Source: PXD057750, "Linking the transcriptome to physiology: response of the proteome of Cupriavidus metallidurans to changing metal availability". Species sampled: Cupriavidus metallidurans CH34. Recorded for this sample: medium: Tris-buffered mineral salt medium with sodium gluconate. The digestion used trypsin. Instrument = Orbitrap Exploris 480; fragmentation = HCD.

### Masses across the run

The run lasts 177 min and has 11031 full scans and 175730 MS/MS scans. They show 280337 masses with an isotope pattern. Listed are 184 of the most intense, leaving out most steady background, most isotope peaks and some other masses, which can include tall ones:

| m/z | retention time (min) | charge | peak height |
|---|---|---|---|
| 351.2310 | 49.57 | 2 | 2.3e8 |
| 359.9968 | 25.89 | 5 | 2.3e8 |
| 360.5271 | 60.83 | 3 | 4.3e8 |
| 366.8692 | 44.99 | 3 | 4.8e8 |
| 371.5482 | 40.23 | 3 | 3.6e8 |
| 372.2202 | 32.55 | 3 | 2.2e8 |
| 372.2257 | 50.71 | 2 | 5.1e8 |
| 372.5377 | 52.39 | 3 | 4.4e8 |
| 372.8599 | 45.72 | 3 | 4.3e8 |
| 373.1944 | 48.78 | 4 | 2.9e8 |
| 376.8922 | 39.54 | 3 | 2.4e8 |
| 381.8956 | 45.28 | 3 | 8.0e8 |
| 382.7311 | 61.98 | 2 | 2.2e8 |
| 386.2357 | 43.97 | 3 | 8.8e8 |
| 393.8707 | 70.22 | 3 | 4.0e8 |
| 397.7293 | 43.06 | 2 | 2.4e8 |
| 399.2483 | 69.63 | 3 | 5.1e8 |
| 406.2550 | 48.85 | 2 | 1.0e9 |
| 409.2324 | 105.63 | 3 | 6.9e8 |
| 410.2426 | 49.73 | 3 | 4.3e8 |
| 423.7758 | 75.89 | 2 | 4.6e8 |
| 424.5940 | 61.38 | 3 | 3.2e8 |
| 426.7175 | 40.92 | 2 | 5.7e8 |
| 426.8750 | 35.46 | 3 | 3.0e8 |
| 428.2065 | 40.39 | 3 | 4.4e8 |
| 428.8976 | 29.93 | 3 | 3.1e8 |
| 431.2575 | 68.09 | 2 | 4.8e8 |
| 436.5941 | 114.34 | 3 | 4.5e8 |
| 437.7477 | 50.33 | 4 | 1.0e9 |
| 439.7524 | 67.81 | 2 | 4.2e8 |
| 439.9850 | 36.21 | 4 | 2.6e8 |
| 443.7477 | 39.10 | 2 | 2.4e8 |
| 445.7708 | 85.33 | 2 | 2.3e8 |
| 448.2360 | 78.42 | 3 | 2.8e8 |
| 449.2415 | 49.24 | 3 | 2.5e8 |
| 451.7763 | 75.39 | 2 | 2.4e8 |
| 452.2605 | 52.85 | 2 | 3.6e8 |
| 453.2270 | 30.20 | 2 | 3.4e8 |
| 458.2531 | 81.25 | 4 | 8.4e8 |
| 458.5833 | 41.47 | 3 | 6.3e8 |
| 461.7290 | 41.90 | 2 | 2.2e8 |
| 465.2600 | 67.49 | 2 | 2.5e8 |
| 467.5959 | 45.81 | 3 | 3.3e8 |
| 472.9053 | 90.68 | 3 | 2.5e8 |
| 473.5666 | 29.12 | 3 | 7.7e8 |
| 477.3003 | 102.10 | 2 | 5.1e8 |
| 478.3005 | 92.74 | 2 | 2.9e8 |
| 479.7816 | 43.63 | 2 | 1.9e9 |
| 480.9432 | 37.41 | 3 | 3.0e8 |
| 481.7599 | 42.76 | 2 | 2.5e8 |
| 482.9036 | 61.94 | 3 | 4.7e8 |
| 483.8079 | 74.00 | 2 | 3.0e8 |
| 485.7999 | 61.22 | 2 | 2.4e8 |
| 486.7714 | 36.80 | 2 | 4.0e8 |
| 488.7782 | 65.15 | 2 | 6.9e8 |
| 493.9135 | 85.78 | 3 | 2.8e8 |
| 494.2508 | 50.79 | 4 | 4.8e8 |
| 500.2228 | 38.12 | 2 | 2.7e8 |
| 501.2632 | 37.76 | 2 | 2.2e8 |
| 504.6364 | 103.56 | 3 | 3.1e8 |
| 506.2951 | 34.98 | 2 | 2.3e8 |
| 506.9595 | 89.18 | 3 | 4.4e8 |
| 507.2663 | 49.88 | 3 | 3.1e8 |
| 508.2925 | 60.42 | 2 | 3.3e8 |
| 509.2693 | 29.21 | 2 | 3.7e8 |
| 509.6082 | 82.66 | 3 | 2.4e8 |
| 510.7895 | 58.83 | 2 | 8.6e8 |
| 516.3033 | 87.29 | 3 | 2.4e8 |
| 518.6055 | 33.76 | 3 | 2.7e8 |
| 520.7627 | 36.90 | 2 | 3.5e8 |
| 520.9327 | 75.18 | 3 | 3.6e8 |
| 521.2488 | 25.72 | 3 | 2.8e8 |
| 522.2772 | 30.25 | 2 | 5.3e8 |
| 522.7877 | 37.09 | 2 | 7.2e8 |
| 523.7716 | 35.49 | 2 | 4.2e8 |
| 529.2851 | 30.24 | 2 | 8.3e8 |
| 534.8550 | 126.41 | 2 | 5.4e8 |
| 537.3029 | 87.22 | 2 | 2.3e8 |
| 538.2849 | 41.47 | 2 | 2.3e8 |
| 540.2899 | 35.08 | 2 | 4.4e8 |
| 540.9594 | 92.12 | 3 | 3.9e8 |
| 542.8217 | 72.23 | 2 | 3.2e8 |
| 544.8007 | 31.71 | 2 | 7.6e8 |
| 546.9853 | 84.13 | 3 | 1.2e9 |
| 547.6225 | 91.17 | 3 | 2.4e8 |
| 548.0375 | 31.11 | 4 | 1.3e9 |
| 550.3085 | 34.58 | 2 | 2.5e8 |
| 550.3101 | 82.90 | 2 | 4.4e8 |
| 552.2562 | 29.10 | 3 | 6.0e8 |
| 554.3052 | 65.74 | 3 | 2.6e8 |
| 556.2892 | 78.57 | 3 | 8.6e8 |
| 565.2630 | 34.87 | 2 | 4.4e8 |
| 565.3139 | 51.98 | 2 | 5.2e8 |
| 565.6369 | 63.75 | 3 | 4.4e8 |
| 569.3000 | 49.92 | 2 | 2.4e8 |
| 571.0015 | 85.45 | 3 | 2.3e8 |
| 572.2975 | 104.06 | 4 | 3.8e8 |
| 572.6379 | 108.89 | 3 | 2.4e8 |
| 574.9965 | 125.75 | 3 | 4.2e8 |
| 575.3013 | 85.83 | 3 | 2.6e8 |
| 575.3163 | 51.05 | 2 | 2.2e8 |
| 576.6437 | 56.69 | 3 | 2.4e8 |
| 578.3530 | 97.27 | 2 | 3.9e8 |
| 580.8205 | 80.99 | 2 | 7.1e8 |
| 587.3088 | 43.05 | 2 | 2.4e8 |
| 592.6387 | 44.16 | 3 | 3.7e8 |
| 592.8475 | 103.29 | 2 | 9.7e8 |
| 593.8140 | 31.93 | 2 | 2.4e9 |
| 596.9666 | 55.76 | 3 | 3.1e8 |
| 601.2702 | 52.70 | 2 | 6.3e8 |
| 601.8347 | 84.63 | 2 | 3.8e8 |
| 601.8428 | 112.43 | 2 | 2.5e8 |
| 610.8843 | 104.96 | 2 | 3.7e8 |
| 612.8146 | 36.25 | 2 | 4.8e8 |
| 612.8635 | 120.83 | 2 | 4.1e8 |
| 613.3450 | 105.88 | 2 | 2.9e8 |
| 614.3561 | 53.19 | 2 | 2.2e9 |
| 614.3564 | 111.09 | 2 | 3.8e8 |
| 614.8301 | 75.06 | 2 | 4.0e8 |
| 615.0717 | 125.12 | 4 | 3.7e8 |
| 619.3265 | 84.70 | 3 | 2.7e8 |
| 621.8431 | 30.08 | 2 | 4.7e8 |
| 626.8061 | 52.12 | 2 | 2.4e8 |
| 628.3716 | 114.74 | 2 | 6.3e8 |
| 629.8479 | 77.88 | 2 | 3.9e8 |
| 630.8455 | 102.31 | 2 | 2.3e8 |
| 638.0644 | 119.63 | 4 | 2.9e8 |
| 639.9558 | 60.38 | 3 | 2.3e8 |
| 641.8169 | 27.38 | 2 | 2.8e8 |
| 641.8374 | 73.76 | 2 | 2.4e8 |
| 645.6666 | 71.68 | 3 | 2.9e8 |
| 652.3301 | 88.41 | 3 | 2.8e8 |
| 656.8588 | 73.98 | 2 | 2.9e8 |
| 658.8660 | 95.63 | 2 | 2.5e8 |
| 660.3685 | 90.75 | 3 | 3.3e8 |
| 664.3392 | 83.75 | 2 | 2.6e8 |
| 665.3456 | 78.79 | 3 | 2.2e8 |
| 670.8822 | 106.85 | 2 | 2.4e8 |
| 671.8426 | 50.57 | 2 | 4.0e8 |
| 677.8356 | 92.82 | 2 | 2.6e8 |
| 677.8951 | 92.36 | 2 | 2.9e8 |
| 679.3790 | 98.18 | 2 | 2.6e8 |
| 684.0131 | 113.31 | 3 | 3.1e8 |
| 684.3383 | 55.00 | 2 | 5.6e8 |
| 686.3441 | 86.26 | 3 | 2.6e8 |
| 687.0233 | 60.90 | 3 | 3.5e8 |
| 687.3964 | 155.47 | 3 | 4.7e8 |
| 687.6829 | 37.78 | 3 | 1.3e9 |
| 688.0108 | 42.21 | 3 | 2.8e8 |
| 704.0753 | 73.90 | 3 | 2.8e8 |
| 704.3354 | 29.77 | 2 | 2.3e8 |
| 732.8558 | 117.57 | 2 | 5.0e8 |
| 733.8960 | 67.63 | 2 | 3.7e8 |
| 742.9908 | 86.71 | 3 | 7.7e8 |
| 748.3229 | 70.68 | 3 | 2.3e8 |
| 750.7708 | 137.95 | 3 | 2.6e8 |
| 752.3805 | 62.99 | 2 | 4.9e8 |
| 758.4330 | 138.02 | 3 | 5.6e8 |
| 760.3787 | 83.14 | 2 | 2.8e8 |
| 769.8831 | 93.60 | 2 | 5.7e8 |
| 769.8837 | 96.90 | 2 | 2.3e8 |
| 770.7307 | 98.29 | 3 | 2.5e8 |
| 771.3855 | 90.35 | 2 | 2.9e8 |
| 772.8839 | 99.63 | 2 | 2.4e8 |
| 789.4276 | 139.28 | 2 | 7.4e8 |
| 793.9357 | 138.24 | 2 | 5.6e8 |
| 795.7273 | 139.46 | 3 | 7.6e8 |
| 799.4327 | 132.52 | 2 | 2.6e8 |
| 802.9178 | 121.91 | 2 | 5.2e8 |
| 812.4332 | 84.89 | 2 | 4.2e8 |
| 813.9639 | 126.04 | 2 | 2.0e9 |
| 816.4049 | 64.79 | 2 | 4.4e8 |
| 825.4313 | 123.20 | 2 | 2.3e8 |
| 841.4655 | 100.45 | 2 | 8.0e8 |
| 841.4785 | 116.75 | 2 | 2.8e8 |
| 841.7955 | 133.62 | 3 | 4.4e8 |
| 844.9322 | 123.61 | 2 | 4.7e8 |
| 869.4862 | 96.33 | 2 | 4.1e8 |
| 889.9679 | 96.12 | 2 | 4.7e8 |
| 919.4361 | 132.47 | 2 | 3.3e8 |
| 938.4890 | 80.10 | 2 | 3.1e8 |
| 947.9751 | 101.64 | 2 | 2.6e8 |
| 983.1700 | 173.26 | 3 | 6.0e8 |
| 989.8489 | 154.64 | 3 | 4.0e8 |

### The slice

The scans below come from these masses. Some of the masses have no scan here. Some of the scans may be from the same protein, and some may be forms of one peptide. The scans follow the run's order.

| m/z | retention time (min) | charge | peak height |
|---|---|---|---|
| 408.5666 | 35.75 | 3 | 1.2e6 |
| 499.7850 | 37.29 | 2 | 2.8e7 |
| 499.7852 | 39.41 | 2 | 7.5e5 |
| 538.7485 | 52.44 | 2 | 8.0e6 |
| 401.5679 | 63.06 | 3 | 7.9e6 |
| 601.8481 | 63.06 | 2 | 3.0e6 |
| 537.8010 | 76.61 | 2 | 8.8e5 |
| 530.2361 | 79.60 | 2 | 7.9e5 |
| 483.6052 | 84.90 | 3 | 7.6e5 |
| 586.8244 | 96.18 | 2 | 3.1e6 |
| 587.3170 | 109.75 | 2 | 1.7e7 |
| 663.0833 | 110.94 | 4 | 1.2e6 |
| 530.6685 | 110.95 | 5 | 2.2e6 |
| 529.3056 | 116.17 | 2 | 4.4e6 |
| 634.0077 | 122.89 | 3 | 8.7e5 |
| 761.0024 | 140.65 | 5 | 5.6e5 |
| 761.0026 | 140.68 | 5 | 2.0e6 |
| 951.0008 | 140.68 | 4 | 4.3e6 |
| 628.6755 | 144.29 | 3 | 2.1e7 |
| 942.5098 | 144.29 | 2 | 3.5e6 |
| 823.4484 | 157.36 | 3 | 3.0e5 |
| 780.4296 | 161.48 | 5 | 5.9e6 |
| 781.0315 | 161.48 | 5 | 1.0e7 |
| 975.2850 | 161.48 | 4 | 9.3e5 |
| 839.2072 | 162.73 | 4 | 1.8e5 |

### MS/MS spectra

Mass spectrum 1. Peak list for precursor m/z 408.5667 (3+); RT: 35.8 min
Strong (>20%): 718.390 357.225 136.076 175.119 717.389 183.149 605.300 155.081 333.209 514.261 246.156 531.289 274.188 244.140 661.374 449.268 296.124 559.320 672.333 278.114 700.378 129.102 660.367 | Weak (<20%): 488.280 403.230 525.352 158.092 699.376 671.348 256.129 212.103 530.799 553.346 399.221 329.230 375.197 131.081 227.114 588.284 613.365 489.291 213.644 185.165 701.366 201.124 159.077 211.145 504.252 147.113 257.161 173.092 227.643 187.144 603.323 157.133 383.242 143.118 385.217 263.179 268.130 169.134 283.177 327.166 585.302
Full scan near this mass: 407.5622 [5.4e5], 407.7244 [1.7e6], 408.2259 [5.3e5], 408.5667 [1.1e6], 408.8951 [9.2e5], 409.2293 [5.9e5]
Peptide call: SRLPVS[Dehydrated]AQEVR (very likely, 90%)
Assignments:
175.119 y1
274.188 y2
403.230 y3
531.289 y4
671.348 y6
244.140 b2
357.225 b3
227.643 b4(2+)
553.346 b5
158.092 y1-NH3
257.161 y2-NH3
385.217 y3-H2O
514.261 y4-NH3
585.302 y5-NH3
227.114 b2-NH3
329.230 a3
525.352 a5

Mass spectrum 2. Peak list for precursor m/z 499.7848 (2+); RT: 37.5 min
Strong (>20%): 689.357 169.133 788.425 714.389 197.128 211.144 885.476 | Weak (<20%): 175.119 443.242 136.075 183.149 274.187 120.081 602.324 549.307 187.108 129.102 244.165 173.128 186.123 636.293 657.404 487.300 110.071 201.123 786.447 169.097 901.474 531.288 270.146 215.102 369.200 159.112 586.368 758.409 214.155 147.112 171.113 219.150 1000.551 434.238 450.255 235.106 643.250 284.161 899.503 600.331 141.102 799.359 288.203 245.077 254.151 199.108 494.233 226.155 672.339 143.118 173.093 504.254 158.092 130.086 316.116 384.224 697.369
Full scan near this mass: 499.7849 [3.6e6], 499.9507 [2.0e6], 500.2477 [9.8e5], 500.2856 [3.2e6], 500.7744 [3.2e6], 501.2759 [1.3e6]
Relative to scan 1, this peptide measures about 225.12 Da lighter. Recurring here: scan 1's y1, y2 and y4.
Peptide call: LPVSAQEVR (near certain, 99%)
Assignments:
175.119 y1
274.187 y2
531.288 y4
602.324 y5
689.357 y6
788.425 y7
885.476 y8
443.242 y8(2+)
211.144 b2
158.092 y1-NH3
434.238 y8-H2O(2+)
183.149 a2
159.112 internal-VS-CO
169.097 internal-VS-H2O
169.133 internal-PV-CO
187.108 internal-VS
197.128 internal-PV
284.161 internal-PVS
Probably co-isolated: VDEAVAQLR/2 at m/z 500.77, with b2 215.102, y2 288.203, y4 487.300, y5 586.368, y6 657.404, y7 786.447, y8 901.474

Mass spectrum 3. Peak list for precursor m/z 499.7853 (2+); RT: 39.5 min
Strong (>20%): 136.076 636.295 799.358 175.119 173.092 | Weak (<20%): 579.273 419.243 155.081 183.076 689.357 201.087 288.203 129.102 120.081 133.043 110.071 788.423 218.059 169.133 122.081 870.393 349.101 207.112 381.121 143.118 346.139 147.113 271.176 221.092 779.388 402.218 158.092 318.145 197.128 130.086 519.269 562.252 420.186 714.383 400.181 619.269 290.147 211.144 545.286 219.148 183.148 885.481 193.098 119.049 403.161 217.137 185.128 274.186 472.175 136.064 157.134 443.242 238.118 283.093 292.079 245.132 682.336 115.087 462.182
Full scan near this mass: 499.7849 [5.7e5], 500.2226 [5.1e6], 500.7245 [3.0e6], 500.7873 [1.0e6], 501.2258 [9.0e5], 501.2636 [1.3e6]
The same precursor as scan 2, but 2 min later. The peaks in common include that scan's b2, y1, y2, y6, y7, y8 and y8(2+).
Peptide call: LPVSAQEVR (very likely, 90%)
Assignments:
175.119 y1
274.186 y2
689.357 y6
788.423 y7
885.481 y8
443.242 y8(2+)
211.144 b2
158.092 y1-NH3
183.148 a2
Probably co-isolated: EAYGC[Carbamidomethyl]MIR/2 at m/z 500.22, with b2 201.087, y2 288.203, y3 419.243, y4 579.273, y5 636.295, y6 799.358, y7 870.393

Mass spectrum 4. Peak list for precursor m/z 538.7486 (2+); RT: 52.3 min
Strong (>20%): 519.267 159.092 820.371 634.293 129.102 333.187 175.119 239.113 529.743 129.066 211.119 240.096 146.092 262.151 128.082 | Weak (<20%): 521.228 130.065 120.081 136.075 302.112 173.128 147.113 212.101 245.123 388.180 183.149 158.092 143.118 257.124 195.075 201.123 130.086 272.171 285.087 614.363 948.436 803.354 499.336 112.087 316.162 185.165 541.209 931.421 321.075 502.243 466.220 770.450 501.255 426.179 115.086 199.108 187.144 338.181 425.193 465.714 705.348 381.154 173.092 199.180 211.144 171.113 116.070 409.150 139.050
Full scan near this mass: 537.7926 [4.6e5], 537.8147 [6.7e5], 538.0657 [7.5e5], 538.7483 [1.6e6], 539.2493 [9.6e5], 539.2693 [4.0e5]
Peptide call: QQWDWASR (near certain, 99%)
Assignments:
175.119 y1
262.151 y2
333.187 y3
519.267 y4
634.293 y5
820.371 y6
948.436 y7
257.124 b2
158.092 y1-NH3
245.123 y2-NH3
316.162 y3-NH3
501.255 y4-H2O
502.243 y4-NH3
465.714 y7-H2O(2+)
239.113 b2-H2O
240.096 b2-NH3
425.193 b3-H2O
426.179 b3-NH3
541.209 b4-NH3
529.743 prec-H2O(2+)
302.112 internal-WD
112.087 immonium R-NH3
159.092 immonium W

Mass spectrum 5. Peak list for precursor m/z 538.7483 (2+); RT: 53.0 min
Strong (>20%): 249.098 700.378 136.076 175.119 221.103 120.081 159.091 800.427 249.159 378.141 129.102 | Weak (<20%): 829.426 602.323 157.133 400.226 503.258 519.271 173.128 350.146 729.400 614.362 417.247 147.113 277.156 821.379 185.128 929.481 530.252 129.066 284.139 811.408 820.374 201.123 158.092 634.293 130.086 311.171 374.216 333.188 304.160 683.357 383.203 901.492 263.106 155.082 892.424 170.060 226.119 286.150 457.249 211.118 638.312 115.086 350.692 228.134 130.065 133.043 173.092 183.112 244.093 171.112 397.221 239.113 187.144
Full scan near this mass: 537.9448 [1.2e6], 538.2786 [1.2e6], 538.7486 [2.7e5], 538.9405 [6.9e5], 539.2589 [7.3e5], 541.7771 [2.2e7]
The same precursor as scan 4. Recurring here: scan 4's y1, y3, y4, y5 and y6.
Peptide call: QQWDWASR (very likely, 90%)
Assignments:
175.119 y1
333.188 y3
519.271 y4
634.293 y5
820.374 y6
158.092 y1-NH3
239.113 b2-H2O
159.091 immonium W

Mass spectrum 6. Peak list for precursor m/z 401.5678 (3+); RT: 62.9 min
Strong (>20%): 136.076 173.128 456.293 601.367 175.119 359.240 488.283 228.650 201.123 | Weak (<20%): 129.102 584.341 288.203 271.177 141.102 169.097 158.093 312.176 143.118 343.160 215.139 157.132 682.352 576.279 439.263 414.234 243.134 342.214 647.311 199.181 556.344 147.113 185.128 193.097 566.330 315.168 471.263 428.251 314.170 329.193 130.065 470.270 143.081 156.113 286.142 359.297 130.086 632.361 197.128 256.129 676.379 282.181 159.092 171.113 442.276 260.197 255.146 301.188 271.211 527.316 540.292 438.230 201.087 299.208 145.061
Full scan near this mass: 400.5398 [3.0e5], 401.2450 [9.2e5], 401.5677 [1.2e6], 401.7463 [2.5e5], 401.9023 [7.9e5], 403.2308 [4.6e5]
Peptide call: KLN[Deamidated]GLGYPALR (very likely, 95%)
Assignments:
175.119 y1
288.203 y2
359.240 y3
456.293 y4
228.650 y4(2+)
676.379 y6
414.234 b4
527.316 b5
584.341 b6
158.093 y1-NH3
271.177 y2-NH3
342.214 y3-NH3
439.263 y4-NH3
566.330 b6-H2O
556.344 a6
141.102 internal-PA-CO
143.118 internal-GL-CO
157.132 internal-AL-CO
169.097 internal-PA
171.113 internal-GL
185.128 internal-AL
282.181 internal-PAL
286.142 internal-LN[Deamidated]G
343.160 internal-N[Deamidated]GLG
136.076 immonium Y

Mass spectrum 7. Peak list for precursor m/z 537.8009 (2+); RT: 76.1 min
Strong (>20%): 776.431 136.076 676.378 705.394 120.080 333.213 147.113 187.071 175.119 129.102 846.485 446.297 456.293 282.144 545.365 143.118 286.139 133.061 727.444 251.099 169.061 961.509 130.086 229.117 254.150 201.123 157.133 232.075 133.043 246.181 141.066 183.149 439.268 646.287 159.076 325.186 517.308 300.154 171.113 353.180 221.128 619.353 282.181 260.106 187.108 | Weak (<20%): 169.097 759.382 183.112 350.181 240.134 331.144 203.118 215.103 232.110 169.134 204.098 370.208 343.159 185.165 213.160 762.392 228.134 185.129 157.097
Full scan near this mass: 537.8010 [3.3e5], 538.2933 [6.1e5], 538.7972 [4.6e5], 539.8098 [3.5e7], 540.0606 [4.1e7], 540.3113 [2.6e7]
Against scan 6, the neutral mass is about 128.09 Da lighter. Shared peaks include that scan's y1, y4 and y6. Moved by the same mass: scan 6's b4 to 286.139 (b3 here).
Peptide call: LN[Deamidated]GLGYPALR (near certain, 99%)
Assignments:
175.119 y1
456.293 y4
619.353 y5
676.378 y6
846.485 y8
961.509 y9
229.117 b2
286.139 b3
439.268 y4-NH3
201.123 a2
228.134 internal-GLG
282.181 internal-PAL
343.159 internal-N[Deamidated]GLG
136.076 immonium Y

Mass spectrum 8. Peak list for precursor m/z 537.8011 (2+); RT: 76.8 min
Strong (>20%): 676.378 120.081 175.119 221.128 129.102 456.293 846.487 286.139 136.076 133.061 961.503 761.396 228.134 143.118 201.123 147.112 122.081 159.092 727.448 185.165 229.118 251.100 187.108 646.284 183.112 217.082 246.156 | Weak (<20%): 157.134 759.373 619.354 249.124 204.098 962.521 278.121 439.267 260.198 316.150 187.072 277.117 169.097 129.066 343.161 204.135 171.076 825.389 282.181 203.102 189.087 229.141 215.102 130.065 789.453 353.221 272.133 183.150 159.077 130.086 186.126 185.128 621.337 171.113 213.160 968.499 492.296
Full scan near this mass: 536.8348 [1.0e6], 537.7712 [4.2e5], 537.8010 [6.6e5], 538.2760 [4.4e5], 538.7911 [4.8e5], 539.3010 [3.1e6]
The same precursor as scan 7. The peaks in common include scan 7's b2, b3, y1, y4, y5, y6, y8 and y9.
Peptide call: LN[Deamidated]GLGYPALR (near certain, 99%)
Assignments:
175.119 y1
456.293 y4
619.354 y5
676.378 y6
789.453 y7
846.487 y8
961.503 y9
229.118 b2
286.139 b3
439.267 y4-NH3
201.123 a2
228.134 internal-GLG
282.181 internal-PAL
343.161 internal-N[Deamidated]GLG
136.076 immonium Y

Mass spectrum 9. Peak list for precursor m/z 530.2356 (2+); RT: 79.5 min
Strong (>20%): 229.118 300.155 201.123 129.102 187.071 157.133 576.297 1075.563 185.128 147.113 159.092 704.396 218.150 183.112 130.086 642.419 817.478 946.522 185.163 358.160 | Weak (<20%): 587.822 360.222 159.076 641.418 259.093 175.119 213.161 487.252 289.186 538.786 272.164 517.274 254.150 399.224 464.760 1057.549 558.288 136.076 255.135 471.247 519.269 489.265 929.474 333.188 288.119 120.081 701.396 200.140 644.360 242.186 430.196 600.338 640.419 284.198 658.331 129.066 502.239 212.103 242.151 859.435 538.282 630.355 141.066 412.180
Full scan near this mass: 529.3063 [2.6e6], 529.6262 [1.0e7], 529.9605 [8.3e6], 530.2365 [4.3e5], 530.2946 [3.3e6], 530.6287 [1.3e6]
Against scan 5, the neutral mass is about 17.03 Da lighter. The peaks in common include scan 5's y1, y3 and y4.
Peptide call: [Gln->pyro-Glu]-QQWDWASR (very likely, 90%)
Assignments:
175.119 y1
333.188 y3
519.269 y4
502.239 y4-NH3
212.103 a2
159.092 immonium W
Probably co-isolated: IDALVEELKSEAAAK/3 at m/z 529.63, with y1 147.113, y2 218.150, b2 229.118, y3 289.186, b3 300.155, y4 360.222, y5 489.265, y6 576.297, y7 704.396, y8 817.478, y9 946.522, y10 1075.563

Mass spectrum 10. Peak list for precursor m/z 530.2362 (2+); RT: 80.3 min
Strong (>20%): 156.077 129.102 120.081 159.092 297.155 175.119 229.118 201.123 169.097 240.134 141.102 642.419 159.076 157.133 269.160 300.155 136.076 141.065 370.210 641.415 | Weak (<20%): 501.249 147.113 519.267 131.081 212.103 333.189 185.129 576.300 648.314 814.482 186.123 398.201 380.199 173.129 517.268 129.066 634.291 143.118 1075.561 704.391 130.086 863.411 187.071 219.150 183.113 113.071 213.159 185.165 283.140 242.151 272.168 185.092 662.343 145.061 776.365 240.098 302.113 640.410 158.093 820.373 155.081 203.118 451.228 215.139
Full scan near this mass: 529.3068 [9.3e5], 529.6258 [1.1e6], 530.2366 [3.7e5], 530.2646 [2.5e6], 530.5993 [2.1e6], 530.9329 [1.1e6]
Same precursor as scan 9. Shared peaks include scan 9's y1, y3 and y4.
Peptide call: [Gln->pyro-Glu]-QQWDWASR (near certain, 99%)
Assignments:
175.119 y1
333.189 y3
519.267 y4
634.291 y5
820.373 y6
240.098 b2
158.093 y1-NH3
212.103 a2
159.092 immonium W
Probably co-isolated: IDALVEELKSEAAAK/3 at m/z 529.63, with y1 147.113, b2 229.118, b3 300.155, y6 576.300, y7 704.391, y10 1075.561

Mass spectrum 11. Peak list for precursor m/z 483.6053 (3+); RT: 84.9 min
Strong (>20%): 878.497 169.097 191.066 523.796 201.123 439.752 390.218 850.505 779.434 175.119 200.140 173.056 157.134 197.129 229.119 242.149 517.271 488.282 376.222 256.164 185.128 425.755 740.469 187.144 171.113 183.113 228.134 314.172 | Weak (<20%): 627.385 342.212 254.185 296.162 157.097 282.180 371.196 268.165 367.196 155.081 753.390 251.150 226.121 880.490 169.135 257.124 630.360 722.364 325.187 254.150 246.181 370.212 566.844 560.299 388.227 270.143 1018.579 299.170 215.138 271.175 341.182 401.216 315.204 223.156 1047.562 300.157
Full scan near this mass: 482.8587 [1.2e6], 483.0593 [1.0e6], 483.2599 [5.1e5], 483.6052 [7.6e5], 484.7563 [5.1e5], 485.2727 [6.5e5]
Peptide call: AGIFRPHVPAIVGD (likely, 80%)
Assignments:
191.066 y2
242.149 b3
779.434 b7
390.218 b7(2+)
878.497 b8
439.752 b8(2+)
488.282 b9(2+)
523.796 b10(2+)
173.056 y2-H2O
850.505 a8
268.165 internal-VPA
282.180 internal-PAI

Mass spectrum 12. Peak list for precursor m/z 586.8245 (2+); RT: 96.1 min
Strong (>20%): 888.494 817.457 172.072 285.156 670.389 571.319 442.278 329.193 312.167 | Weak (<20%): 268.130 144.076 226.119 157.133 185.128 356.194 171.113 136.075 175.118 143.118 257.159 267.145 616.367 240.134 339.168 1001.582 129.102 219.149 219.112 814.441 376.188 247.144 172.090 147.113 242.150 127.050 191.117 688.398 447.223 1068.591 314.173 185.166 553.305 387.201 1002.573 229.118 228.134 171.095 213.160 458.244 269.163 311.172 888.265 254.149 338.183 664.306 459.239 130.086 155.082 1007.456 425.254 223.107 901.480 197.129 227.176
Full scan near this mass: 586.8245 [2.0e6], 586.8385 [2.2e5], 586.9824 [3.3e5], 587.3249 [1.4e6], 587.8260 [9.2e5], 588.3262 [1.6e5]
Peptide call: NGLAFVELPGR (near certain, 99%)
Assignments:
175.118 y1
329.193 y3
442.278 y4
571.319 y5
670.389 y6
817.457 y7
888.494 y8
1001.582 y9
172.072 b2
285.156 b3
356.194 b4
312.167 y3-NH3
425.254 y4-NH3
553.305 y5-H2O
267.145 b3-H2O
268.130 b3-NH3
338.183 b4-H2O
339.168 b4-NH3
144.076 a2
257.159 a3
143.118 internal-GL-CO
155.082 internal-PG
157.133 internal-LA-CO
171.113 internal-GL
185.128 internal-LA
191.117 internal-AF-CO
219.112 internal-AF
219.149 internal-FV-CO
229.118 internal-VE
242.150 internal-GLA
247.144 internal-FV
376.188 internal-FVE
447.223 internal-AFVE

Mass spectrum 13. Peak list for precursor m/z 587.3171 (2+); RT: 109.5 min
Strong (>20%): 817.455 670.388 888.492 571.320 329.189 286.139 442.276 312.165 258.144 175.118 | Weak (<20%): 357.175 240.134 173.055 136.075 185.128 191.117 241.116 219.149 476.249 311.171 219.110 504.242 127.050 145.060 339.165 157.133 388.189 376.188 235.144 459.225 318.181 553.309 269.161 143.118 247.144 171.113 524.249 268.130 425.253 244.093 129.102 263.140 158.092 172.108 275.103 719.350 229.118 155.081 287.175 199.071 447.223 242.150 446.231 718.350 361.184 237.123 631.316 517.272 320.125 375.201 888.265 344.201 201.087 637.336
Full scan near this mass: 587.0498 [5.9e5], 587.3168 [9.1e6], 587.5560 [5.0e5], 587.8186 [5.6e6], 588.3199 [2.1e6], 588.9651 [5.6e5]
Compared with scan 12, the neutral mass is about 0.99 Da heavier. The peaks in common include that scan's y1, y3, y4, y5, y6, y7 and y8. Moved by the same mass: that scan's b2 to 173.055, b3 to 286.139, b4 to 357.175.
Peptide call: N[Deamidated]GLAFVELPGR (near certain, 99%)
Assignments:
175.118 y1
329.189 y3
442.276 y4
571.320 y5
670.388 y6
817.455 y7
888.492 y8
173.055 b2
286.139 b3
357.175 b4
504.242 b5
158.092 y1-NH3
312.165 y3-NH3
425.253 y4-NH3
553.309 y5-H2O
268.130 b3-H2O
339.165 b4-H2O
145.060 a2
258.144 a3
476.249 a5
143.118 internal-GL-CO
155.081 internal-PG
157.133 internal-LA-CO
171.113 internal-GL
185.128 internal-LA
191.117 internal-AF-CO
219.110 internal-AF
219.149 internal-FV-CO
229.118 internal-VE
242.150 internal-GLA
247.144 internal-FV
318.181 internal-AFV
376.188 internal-FVE
447.223 internal-AFVE

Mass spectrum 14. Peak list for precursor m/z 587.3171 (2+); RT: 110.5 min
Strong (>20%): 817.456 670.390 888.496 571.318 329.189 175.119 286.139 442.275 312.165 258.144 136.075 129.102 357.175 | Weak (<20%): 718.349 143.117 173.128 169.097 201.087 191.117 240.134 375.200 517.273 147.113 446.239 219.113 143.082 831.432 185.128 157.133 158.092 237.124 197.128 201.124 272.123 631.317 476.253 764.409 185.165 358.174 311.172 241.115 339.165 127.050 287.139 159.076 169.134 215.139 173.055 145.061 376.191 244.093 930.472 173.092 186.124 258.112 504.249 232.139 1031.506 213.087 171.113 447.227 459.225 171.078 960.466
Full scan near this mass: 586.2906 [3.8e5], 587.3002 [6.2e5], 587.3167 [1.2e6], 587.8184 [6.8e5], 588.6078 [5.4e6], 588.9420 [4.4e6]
Same precursor as scan 13. The peaks in common include that scan's b5, y1, y3, y4, y5, y6, y7 and y8.
Peptide call: N[Deamidated]GLAFVELPGR (near certain, 98%)
Assignments:
175.119 y1
232.139 y2
329.189 y3
442.275 y4
571.318 y5
670.390 y6
817.456 y7
888.496 y8
173.055 b2
286.139 b3
357.175 b4
504.249 b5
158.092 y1-NH3
312.165 y3-NH3
339.165 b4-H2O
145.061 a2
258.144 a3
476.253 a5
143.117 internal-GL-CO
157.133 internal-LA-CO
171.113 internal-GL
185.128 internal-LA
191.117 internal-AF-CO
219.113 internal-AF

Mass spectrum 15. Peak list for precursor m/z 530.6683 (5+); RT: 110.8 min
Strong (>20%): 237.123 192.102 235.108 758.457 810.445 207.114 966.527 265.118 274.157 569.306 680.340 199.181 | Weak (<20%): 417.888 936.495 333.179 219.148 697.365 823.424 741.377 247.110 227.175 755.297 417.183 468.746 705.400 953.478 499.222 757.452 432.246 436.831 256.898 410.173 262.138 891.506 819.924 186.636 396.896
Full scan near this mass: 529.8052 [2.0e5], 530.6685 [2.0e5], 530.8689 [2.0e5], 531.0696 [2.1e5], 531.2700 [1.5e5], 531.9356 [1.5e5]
Peptide call: YTYAVFGAMHDKDIAGVLQHVADK (very likely, 90%)
Assignments:
262.138 y2
333.179 y3
432.246 y4
569.306 y5
697.365 y6
810.445 y7
966.527 y9
823.424 y15(2+)
741.377 y21(3+)
265.118 b2
499.222 b4
680.340 y6-NH3
891.506 y8-H2O
247.110 b2-H2O
410.173 b3-H2O
237.123 a2
207.114 internal-YA-CO
235.108 internal-YA

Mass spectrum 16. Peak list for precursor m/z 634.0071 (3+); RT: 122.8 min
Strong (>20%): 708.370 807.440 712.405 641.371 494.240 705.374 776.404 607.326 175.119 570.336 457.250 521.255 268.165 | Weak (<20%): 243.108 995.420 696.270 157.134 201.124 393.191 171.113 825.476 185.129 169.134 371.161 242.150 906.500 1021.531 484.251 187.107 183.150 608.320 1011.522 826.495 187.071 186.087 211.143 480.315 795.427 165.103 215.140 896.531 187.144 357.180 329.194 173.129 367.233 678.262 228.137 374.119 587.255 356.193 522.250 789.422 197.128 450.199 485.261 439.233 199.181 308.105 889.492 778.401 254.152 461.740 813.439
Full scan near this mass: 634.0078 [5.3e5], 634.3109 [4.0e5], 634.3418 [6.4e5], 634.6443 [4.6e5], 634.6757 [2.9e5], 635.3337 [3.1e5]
Peptide call: GANQLLNASAALAALQAM[Oxidation]R (near certain, 99%)
Assignments:
175.119 y1
393.191 y3
521.255 y4
705.374 y6
776.404 y7
889.492 y8
243.108 b3
371.161 b4
484.251 b5
1011.522 b11
329.194 y3-CH4SO
457.250 y4-CH4SO
570.336 y5-CH4SO
641.371 y6-CH4SO
712.405 y7-CH4SO
896.531 y9-CH4SO

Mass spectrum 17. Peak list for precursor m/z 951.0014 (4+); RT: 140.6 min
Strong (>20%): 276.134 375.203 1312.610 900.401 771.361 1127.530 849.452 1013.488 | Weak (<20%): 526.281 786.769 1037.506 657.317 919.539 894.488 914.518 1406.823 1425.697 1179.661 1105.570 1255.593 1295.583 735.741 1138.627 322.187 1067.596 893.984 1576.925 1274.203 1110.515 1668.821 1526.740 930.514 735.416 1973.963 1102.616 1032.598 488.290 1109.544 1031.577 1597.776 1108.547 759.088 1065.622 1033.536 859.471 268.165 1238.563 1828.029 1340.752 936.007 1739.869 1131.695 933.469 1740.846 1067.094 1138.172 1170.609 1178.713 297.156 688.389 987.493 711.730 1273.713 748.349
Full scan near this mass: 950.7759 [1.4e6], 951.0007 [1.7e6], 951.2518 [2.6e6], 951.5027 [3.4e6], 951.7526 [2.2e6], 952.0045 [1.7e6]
Peptide call: FQVLPGRPAVILDVAHNPHAAATLGQNLENMGFFR (near certain, 99%)
Assignments:
322.187 y2
526.281 y4
657.317 y5
771.361 y6
900.401 y7
1013.488 y8
1127.530 y9
1255.593 y10
1312.610 y11
1425.697 y12
1526.740 y13
1597.776 y14
1668.821 y15
1739.869 y16
1973.963 y18
987.493 y18(2+)
276.134 b2
375.203 b3
488.290 b4
1065.622 b10
1178.713 b11
1406.823 b13
1576.925 b15
1828.029 b17
914.518 b17(2+)
1031.577 b19(2+)
1067.094 b20(2+)
711.730 b20(3+)
1102.616 b21(2+)
735.416 b21(3+)
759.088 b22(3+)
1273.713 b25(2+)
1110.515 y9-NH3
1238.563 y10-NH3
1295.583 y11-NH3
1179.661 b23-H2O(2+)
268.165 internal-LPG
1067.596 b20(2+) M+1
1274.203 b25(2+) M+1

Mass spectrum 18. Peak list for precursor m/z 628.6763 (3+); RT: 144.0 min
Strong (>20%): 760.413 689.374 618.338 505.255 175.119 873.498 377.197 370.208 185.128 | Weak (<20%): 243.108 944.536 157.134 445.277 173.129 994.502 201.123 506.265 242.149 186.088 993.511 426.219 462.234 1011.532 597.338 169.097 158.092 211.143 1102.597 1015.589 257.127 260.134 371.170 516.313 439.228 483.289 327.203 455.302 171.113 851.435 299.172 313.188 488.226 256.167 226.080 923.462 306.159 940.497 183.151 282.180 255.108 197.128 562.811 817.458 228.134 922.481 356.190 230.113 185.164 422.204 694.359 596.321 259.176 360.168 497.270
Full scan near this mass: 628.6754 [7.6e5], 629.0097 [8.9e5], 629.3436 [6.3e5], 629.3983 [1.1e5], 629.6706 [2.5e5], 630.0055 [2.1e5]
Relative to scan 16, the neutral mass is about 15.99 Da lighter. The peaks in common include scan 16's b3, b4, b11 and y1. Moved by the same mass: that scan's y3 to 377.197, y4 to 505.255, y6 to 689.374, y7 to 760.413, y8 to 873.498.
Peptide call: GANQLLNASAALAALQAMR (near certain, 99%)
Assignments:
175.119 y1
306.159 y2
377.197 y3
505.255 y4
618.338 y5
689.374 y6
760.413 y7
873.498 y8
944.536 y9
1015.589 y10
1102.597 y11
243.108 b3
371.170 b4
597.338 b6
940.497 b10
1011.532 b11
158.092 y1-NH3
360.168 y3-NH3
488.226 y4-NH3
226.080 b3-NH3
694.359 b7-NH3
851.435 b9-H2O
922.481 b10-H2O
923.462 b10-NH3
993.511 b11-H2O
994.502 b11-NH3
157.134 internal-AL-CO
185.128 internal-AL
186.088 internal-AN
228.134 internal-LN
230.113 internal-ASA
242.149 internal-QL
256.167 internal-AAL
299.172 internal-LNA
313.188 internal-ALQ
327.203 internal-AALA
356.190 internal-NQL

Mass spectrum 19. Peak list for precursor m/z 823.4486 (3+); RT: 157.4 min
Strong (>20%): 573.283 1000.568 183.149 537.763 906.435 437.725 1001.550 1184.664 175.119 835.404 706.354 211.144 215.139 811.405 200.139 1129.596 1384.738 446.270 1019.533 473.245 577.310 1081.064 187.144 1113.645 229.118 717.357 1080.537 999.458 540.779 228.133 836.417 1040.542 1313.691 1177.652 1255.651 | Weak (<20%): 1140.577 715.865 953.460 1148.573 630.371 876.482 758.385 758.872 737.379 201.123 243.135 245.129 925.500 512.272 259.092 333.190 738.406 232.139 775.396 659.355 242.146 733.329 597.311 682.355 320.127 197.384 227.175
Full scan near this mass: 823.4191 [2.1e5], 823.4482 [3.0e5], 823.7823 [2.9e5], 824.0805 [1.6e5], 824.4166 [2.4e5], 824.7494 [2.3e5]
Peptide call: PLPPQSVIDHAEAIGAELWLVGR (very likely, 90%)
Assignments:
175.119 y1
232.139 y2
630.371 y5
1000.568 y9
1113.645 y10
1184.664 y11
1384.738 y13
1081.064 y20(2+)
1129.596 y21(2+)
211.144 b2
1177.652 y22-NH3(2+)
183.149 a2

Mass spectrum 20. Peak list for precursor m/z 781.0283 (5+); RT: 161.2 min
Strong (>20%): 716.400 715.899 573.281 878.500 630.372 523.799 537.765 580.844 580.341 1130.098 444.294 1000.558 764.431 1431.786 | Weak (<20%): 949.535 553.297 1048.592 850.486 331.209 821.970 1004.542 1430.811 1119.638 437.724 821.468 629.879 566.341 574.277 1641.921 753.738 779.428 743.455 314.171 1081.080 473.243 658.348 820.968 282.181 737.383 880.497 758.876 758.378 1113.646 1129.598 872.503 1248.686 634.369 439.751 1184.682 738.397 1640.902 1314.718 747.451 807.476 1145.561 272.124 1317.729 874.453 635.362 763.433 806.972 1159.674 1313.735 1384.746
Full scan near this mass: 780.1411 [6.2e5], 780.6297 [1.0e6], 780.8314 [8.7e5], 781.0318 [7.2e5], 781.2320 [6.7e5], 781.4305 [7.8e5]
Peptide call: AGIFRPHVPAIVGDPLPPQSVIDHAEAIGAELWLVGR as its M+3 isotope (very likely, 95%)
Assignments:
331.209 y3
444.294 y4
630.372 y5
743.455 y6
872.503 y7
1000.558 y9
1113.646 y10
1184.682 y11
1313.735 y12
1384.746 y13
1081.080 y20(2+)
1129.598 y21(2+)
779.428 b7
878.500 b8
439.751 b8(2+)
523.799 b10(2+)
1159.674 b11
580.341 b11(2+)
629.879 b12(2+)
1430.811 b14
715.899 b14(2+)
764.431 b15(2+)
1640.902 b16
820.968 b16(2+)
1248.686 b24-H2O(2+)
272.124 internal-VGD
282.181 internal-PAI
314.171 internal-EAI
553.297 internal-PAIVGD
580.844 b11(2+) M+1
716.400 b14(2+) M+1
821.468 b16(2+) M+1
821.970 b16(2+) M+2
1130.098 y21(2+) M+1

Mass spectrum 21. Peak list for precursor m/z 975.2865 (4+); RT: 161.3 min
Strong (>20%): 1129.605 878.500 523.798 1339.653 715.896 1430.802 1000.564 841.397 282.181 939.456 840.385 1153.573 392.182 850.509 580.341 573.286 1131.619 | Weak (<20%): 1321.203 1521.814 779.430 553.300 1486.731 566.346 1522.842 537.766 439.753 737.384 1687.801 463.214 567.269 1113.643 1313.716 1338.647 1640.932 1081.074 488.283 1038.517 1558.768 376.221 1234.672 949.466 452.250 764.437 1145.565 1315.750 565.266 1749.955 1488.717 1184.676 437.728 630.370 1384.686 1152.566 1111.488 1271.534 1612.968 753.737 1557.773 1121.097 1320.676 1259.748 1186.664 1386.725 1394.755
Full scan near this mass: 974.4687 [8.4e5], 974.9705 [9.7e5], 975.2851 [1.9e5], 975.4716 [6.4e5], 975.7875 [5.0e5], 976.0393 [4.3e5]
Relative to scan 19, the neutral mass is about 1429.79 Da heavier. The peaks in common include that scan's y5, y9, y10, y11, y20(2+) and y21(2+). Moved by the same mass: that scan's b2 to 1640.932 (b16 here).
Peptide call: AGIFRPHVPAIVGDPLPPQSVIDHAEAIGAELWLVGR (near certain, 99%)
Assignments:
630.370 y5
1000.564 y9
1113.643 y10
1184.676 y11
1313.716 y12
1521.814 y14
1749.955 y16
1081.074 y20(2+)
1129.605 y21(2+)
1234.672 y23(2+)
1320.676 y25(2+)
779.430 b7
878.500 b8
439.753 b8(2+)
488.283 b9(2+)
523.798 b10(2+)
580.341 b11(2+)
1315.750 b13
1430.802 b14
715.896 b14(2+)
764.437 b15(2+)
1640.932 b16
1121.097 y21-NH3(2+)
850.509 a8
282.181 internal-PAI
553.300 internal-PAIVGD
Probably co-isolated: YVEAFWNVVSWDFASK/2 at m/z 974.47, with b3 392.182, y4 452.250, y7 840.385, y8 939.456, y10 1152.566, y11 1338.647

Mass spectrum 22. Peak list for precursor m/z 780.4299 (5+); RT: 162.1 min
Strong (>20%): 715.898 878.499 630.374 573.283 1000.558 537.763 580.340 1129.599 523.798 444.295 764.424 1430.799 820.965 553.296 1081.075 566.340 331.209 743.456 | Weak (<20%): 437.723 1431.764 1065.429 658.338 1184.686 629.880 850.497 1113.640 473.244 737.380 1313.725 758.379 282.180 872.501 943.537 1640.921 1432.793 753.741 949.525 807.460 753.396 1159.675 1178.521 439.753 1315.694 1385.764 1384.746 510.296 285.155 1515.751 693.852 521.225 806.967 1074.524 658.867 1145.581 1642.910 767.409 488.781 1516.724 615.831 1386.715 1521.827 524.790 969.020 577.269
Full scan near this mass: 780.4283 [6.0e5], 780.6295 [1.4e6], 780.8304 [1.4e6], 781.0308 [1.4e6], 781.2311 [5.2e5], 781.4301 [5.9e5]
The same neutral mass as scan 21, in a different charge state. Shared peaks include that scan's y5, y9, y10, y11, y12, y14, y20(2+) and y21(2+).
Peptide call: AGIFRPHVPAIVGDPLPPQSVIDHAEAIGAELWLVGR (near certain, 99%)
Assignments:
331.209 y3
444.295 y4
630.374 y5
743.456 y6
872.501 y7
943.537 y8
1000.558 y9
1113.640 y10
1184.686 y11
1313.725 y12
1384.746 y13
1521.827 y14
1081.075 y20(2+)
1129.599 y21(2+)
753.396 y21(3+)
878.499 b8
439.753 b8(2+)
523.798 b10(2+)
1159.675 b11
580.340 b11(2+)
629.880 b12(2+)
1430.799 b14
715.898 b14(2+)
764.424 b15(2+)
1640.921 b16
820.965 b16(2+)
282.180 internal-PAI
553.296 internal-PAIVGD

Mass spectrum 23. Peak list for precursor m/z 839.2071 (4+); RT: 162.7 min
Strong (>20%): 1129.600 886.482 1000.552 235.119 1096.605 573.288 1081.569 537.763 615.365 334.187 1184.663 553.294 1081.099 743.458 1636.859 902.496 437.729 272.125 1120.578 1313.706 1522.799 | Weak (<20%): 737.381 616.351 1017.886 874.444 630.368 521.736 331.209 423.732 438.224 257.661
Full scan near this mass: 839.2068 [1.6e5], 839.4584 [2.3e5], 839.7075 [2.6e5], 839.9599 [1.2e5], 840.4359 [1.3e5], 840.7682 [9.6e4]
Relative to scan 22, the neutral mass is about 544.31 Da lighter. Shared peaks include that scan's y3, y5, y6, y9, y11, y12 and y21(2+). Shifted by that mass: that scan's b8 to 334.187 (b3 here), b11 to 615.365 (b6 here), b14 to 886.482 (b9 here), b16 to 1096.605 (b11 here).
Peptide call: PHVPAIVGDPLPPQSVIDHAEAIGAELWLVGR (very likely, 90%)
Assignments:
331.209 y3
630.368 y5
743.458 y6
1000.552 y9
1184.663 y11
1313.706 y12
1636.859 y15
1129.600 y21(2+)
235.119 b2
334.187 b3
615.365 b6
886.482 b9
1096.605 b11
1120.578 y21-H2O(2+)
272.125 internal-VGD
553.294 internal-PAIVGD

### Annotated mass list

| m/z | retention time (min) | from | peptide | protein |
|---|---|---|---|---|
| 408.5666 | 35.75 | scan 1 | SRLPVS[Dehydrated]AQEVR | folC |
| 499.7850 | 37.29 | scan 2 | LPVSAQEVR | folC |
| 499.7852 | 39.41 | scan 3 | LPVSAQEVR | folC |
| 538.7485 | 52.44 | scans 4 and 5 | QQWDWASR | folC |
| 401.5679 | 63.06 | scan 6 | KLN[Deamidated]GLGYPALR | folC |
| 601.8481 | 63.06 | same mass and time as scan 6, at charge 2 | KLN[Deamidated]GLGYPALR | folC |
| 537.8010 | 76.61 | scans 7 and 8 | LN[Deamidated]GLGYPALR | folC |
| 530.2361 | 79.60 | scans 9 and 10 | [Gln->pyro-Glu]-QQWDWASR | folC |
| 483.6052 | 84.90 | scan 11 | AGIFRPHVPAIVGD (uncertain) | folC, if the peptide is right |
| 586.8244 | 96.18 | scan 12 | NGLAFVELPGR | folC |
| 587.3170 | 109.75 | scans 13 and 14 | N[Deamidated]GLAFVELPGR | folC |
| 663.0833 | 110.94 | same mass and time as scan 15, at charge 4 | YTYAVFGAMHDKDIAGVLQHVADK | folC |
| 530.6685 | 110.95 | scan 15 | YTYAVFGAMHDKDIAGVLQHVADK | folC |
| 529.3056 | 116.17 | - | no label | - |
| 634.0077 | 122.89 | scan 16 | GANQLLNASAALAALQAM[Oxidation]R | folC |
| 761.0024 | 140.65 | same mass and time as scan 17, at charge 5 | FQVLPGRPAVILDVAHNPHAAATLGQNLENMGFFR | folC |
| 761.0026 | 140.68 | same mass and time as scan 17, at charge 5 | FQVLPGRPAVILDVAHNPHAAATLGQNLENMGFFR | folC |
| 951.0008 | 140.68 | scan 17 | FQVLPGRPAVILDVAHNPHAAATLGQNLENMGFFR | folC |
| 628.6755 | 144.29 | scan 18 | GANQLLNASAALAALQAMR | folC |
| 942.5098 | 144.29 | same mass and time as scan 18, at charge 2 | GANQLLNASAALAALQAMR | folC |
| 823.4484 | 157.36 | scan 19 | PLPPQSVIDHAEAIGAELWLVGR | folC |
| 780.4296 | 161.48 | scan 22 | AGIFRPHVPAIVGDPLPPQSVIDHAEAIGAELWLVGR | folC |
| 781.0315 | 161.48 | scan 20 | AGIFRPHVPAIVGDPLPPQSVIDHAEAIGAELWLVGR as its M+3 isotope | folC |
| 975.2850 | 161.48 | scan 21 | AGIFRPHVPAIVGDPLPPQSVIDHAEAIGAELWLVGR | folC |
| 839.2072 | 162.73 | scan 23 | PHVPAIVGDPLPPQSVIDHAEAIGAELWLVGR | folC |

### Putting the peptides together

- Scans 1, 2, 3, 4, 5, 6, 7, 8, 9, 10, 12, 13, 14, 15, 16, 17, 18, 19, 20, 21, 22 and 23: 12 peptides of Dihydrofolate synthase/folylpolyglutamate synthase (folC, Q1LKI6). These scans cover residues 186-222, 235-242 and 245-355 of its 436 residues. Scan 11 may belong here too.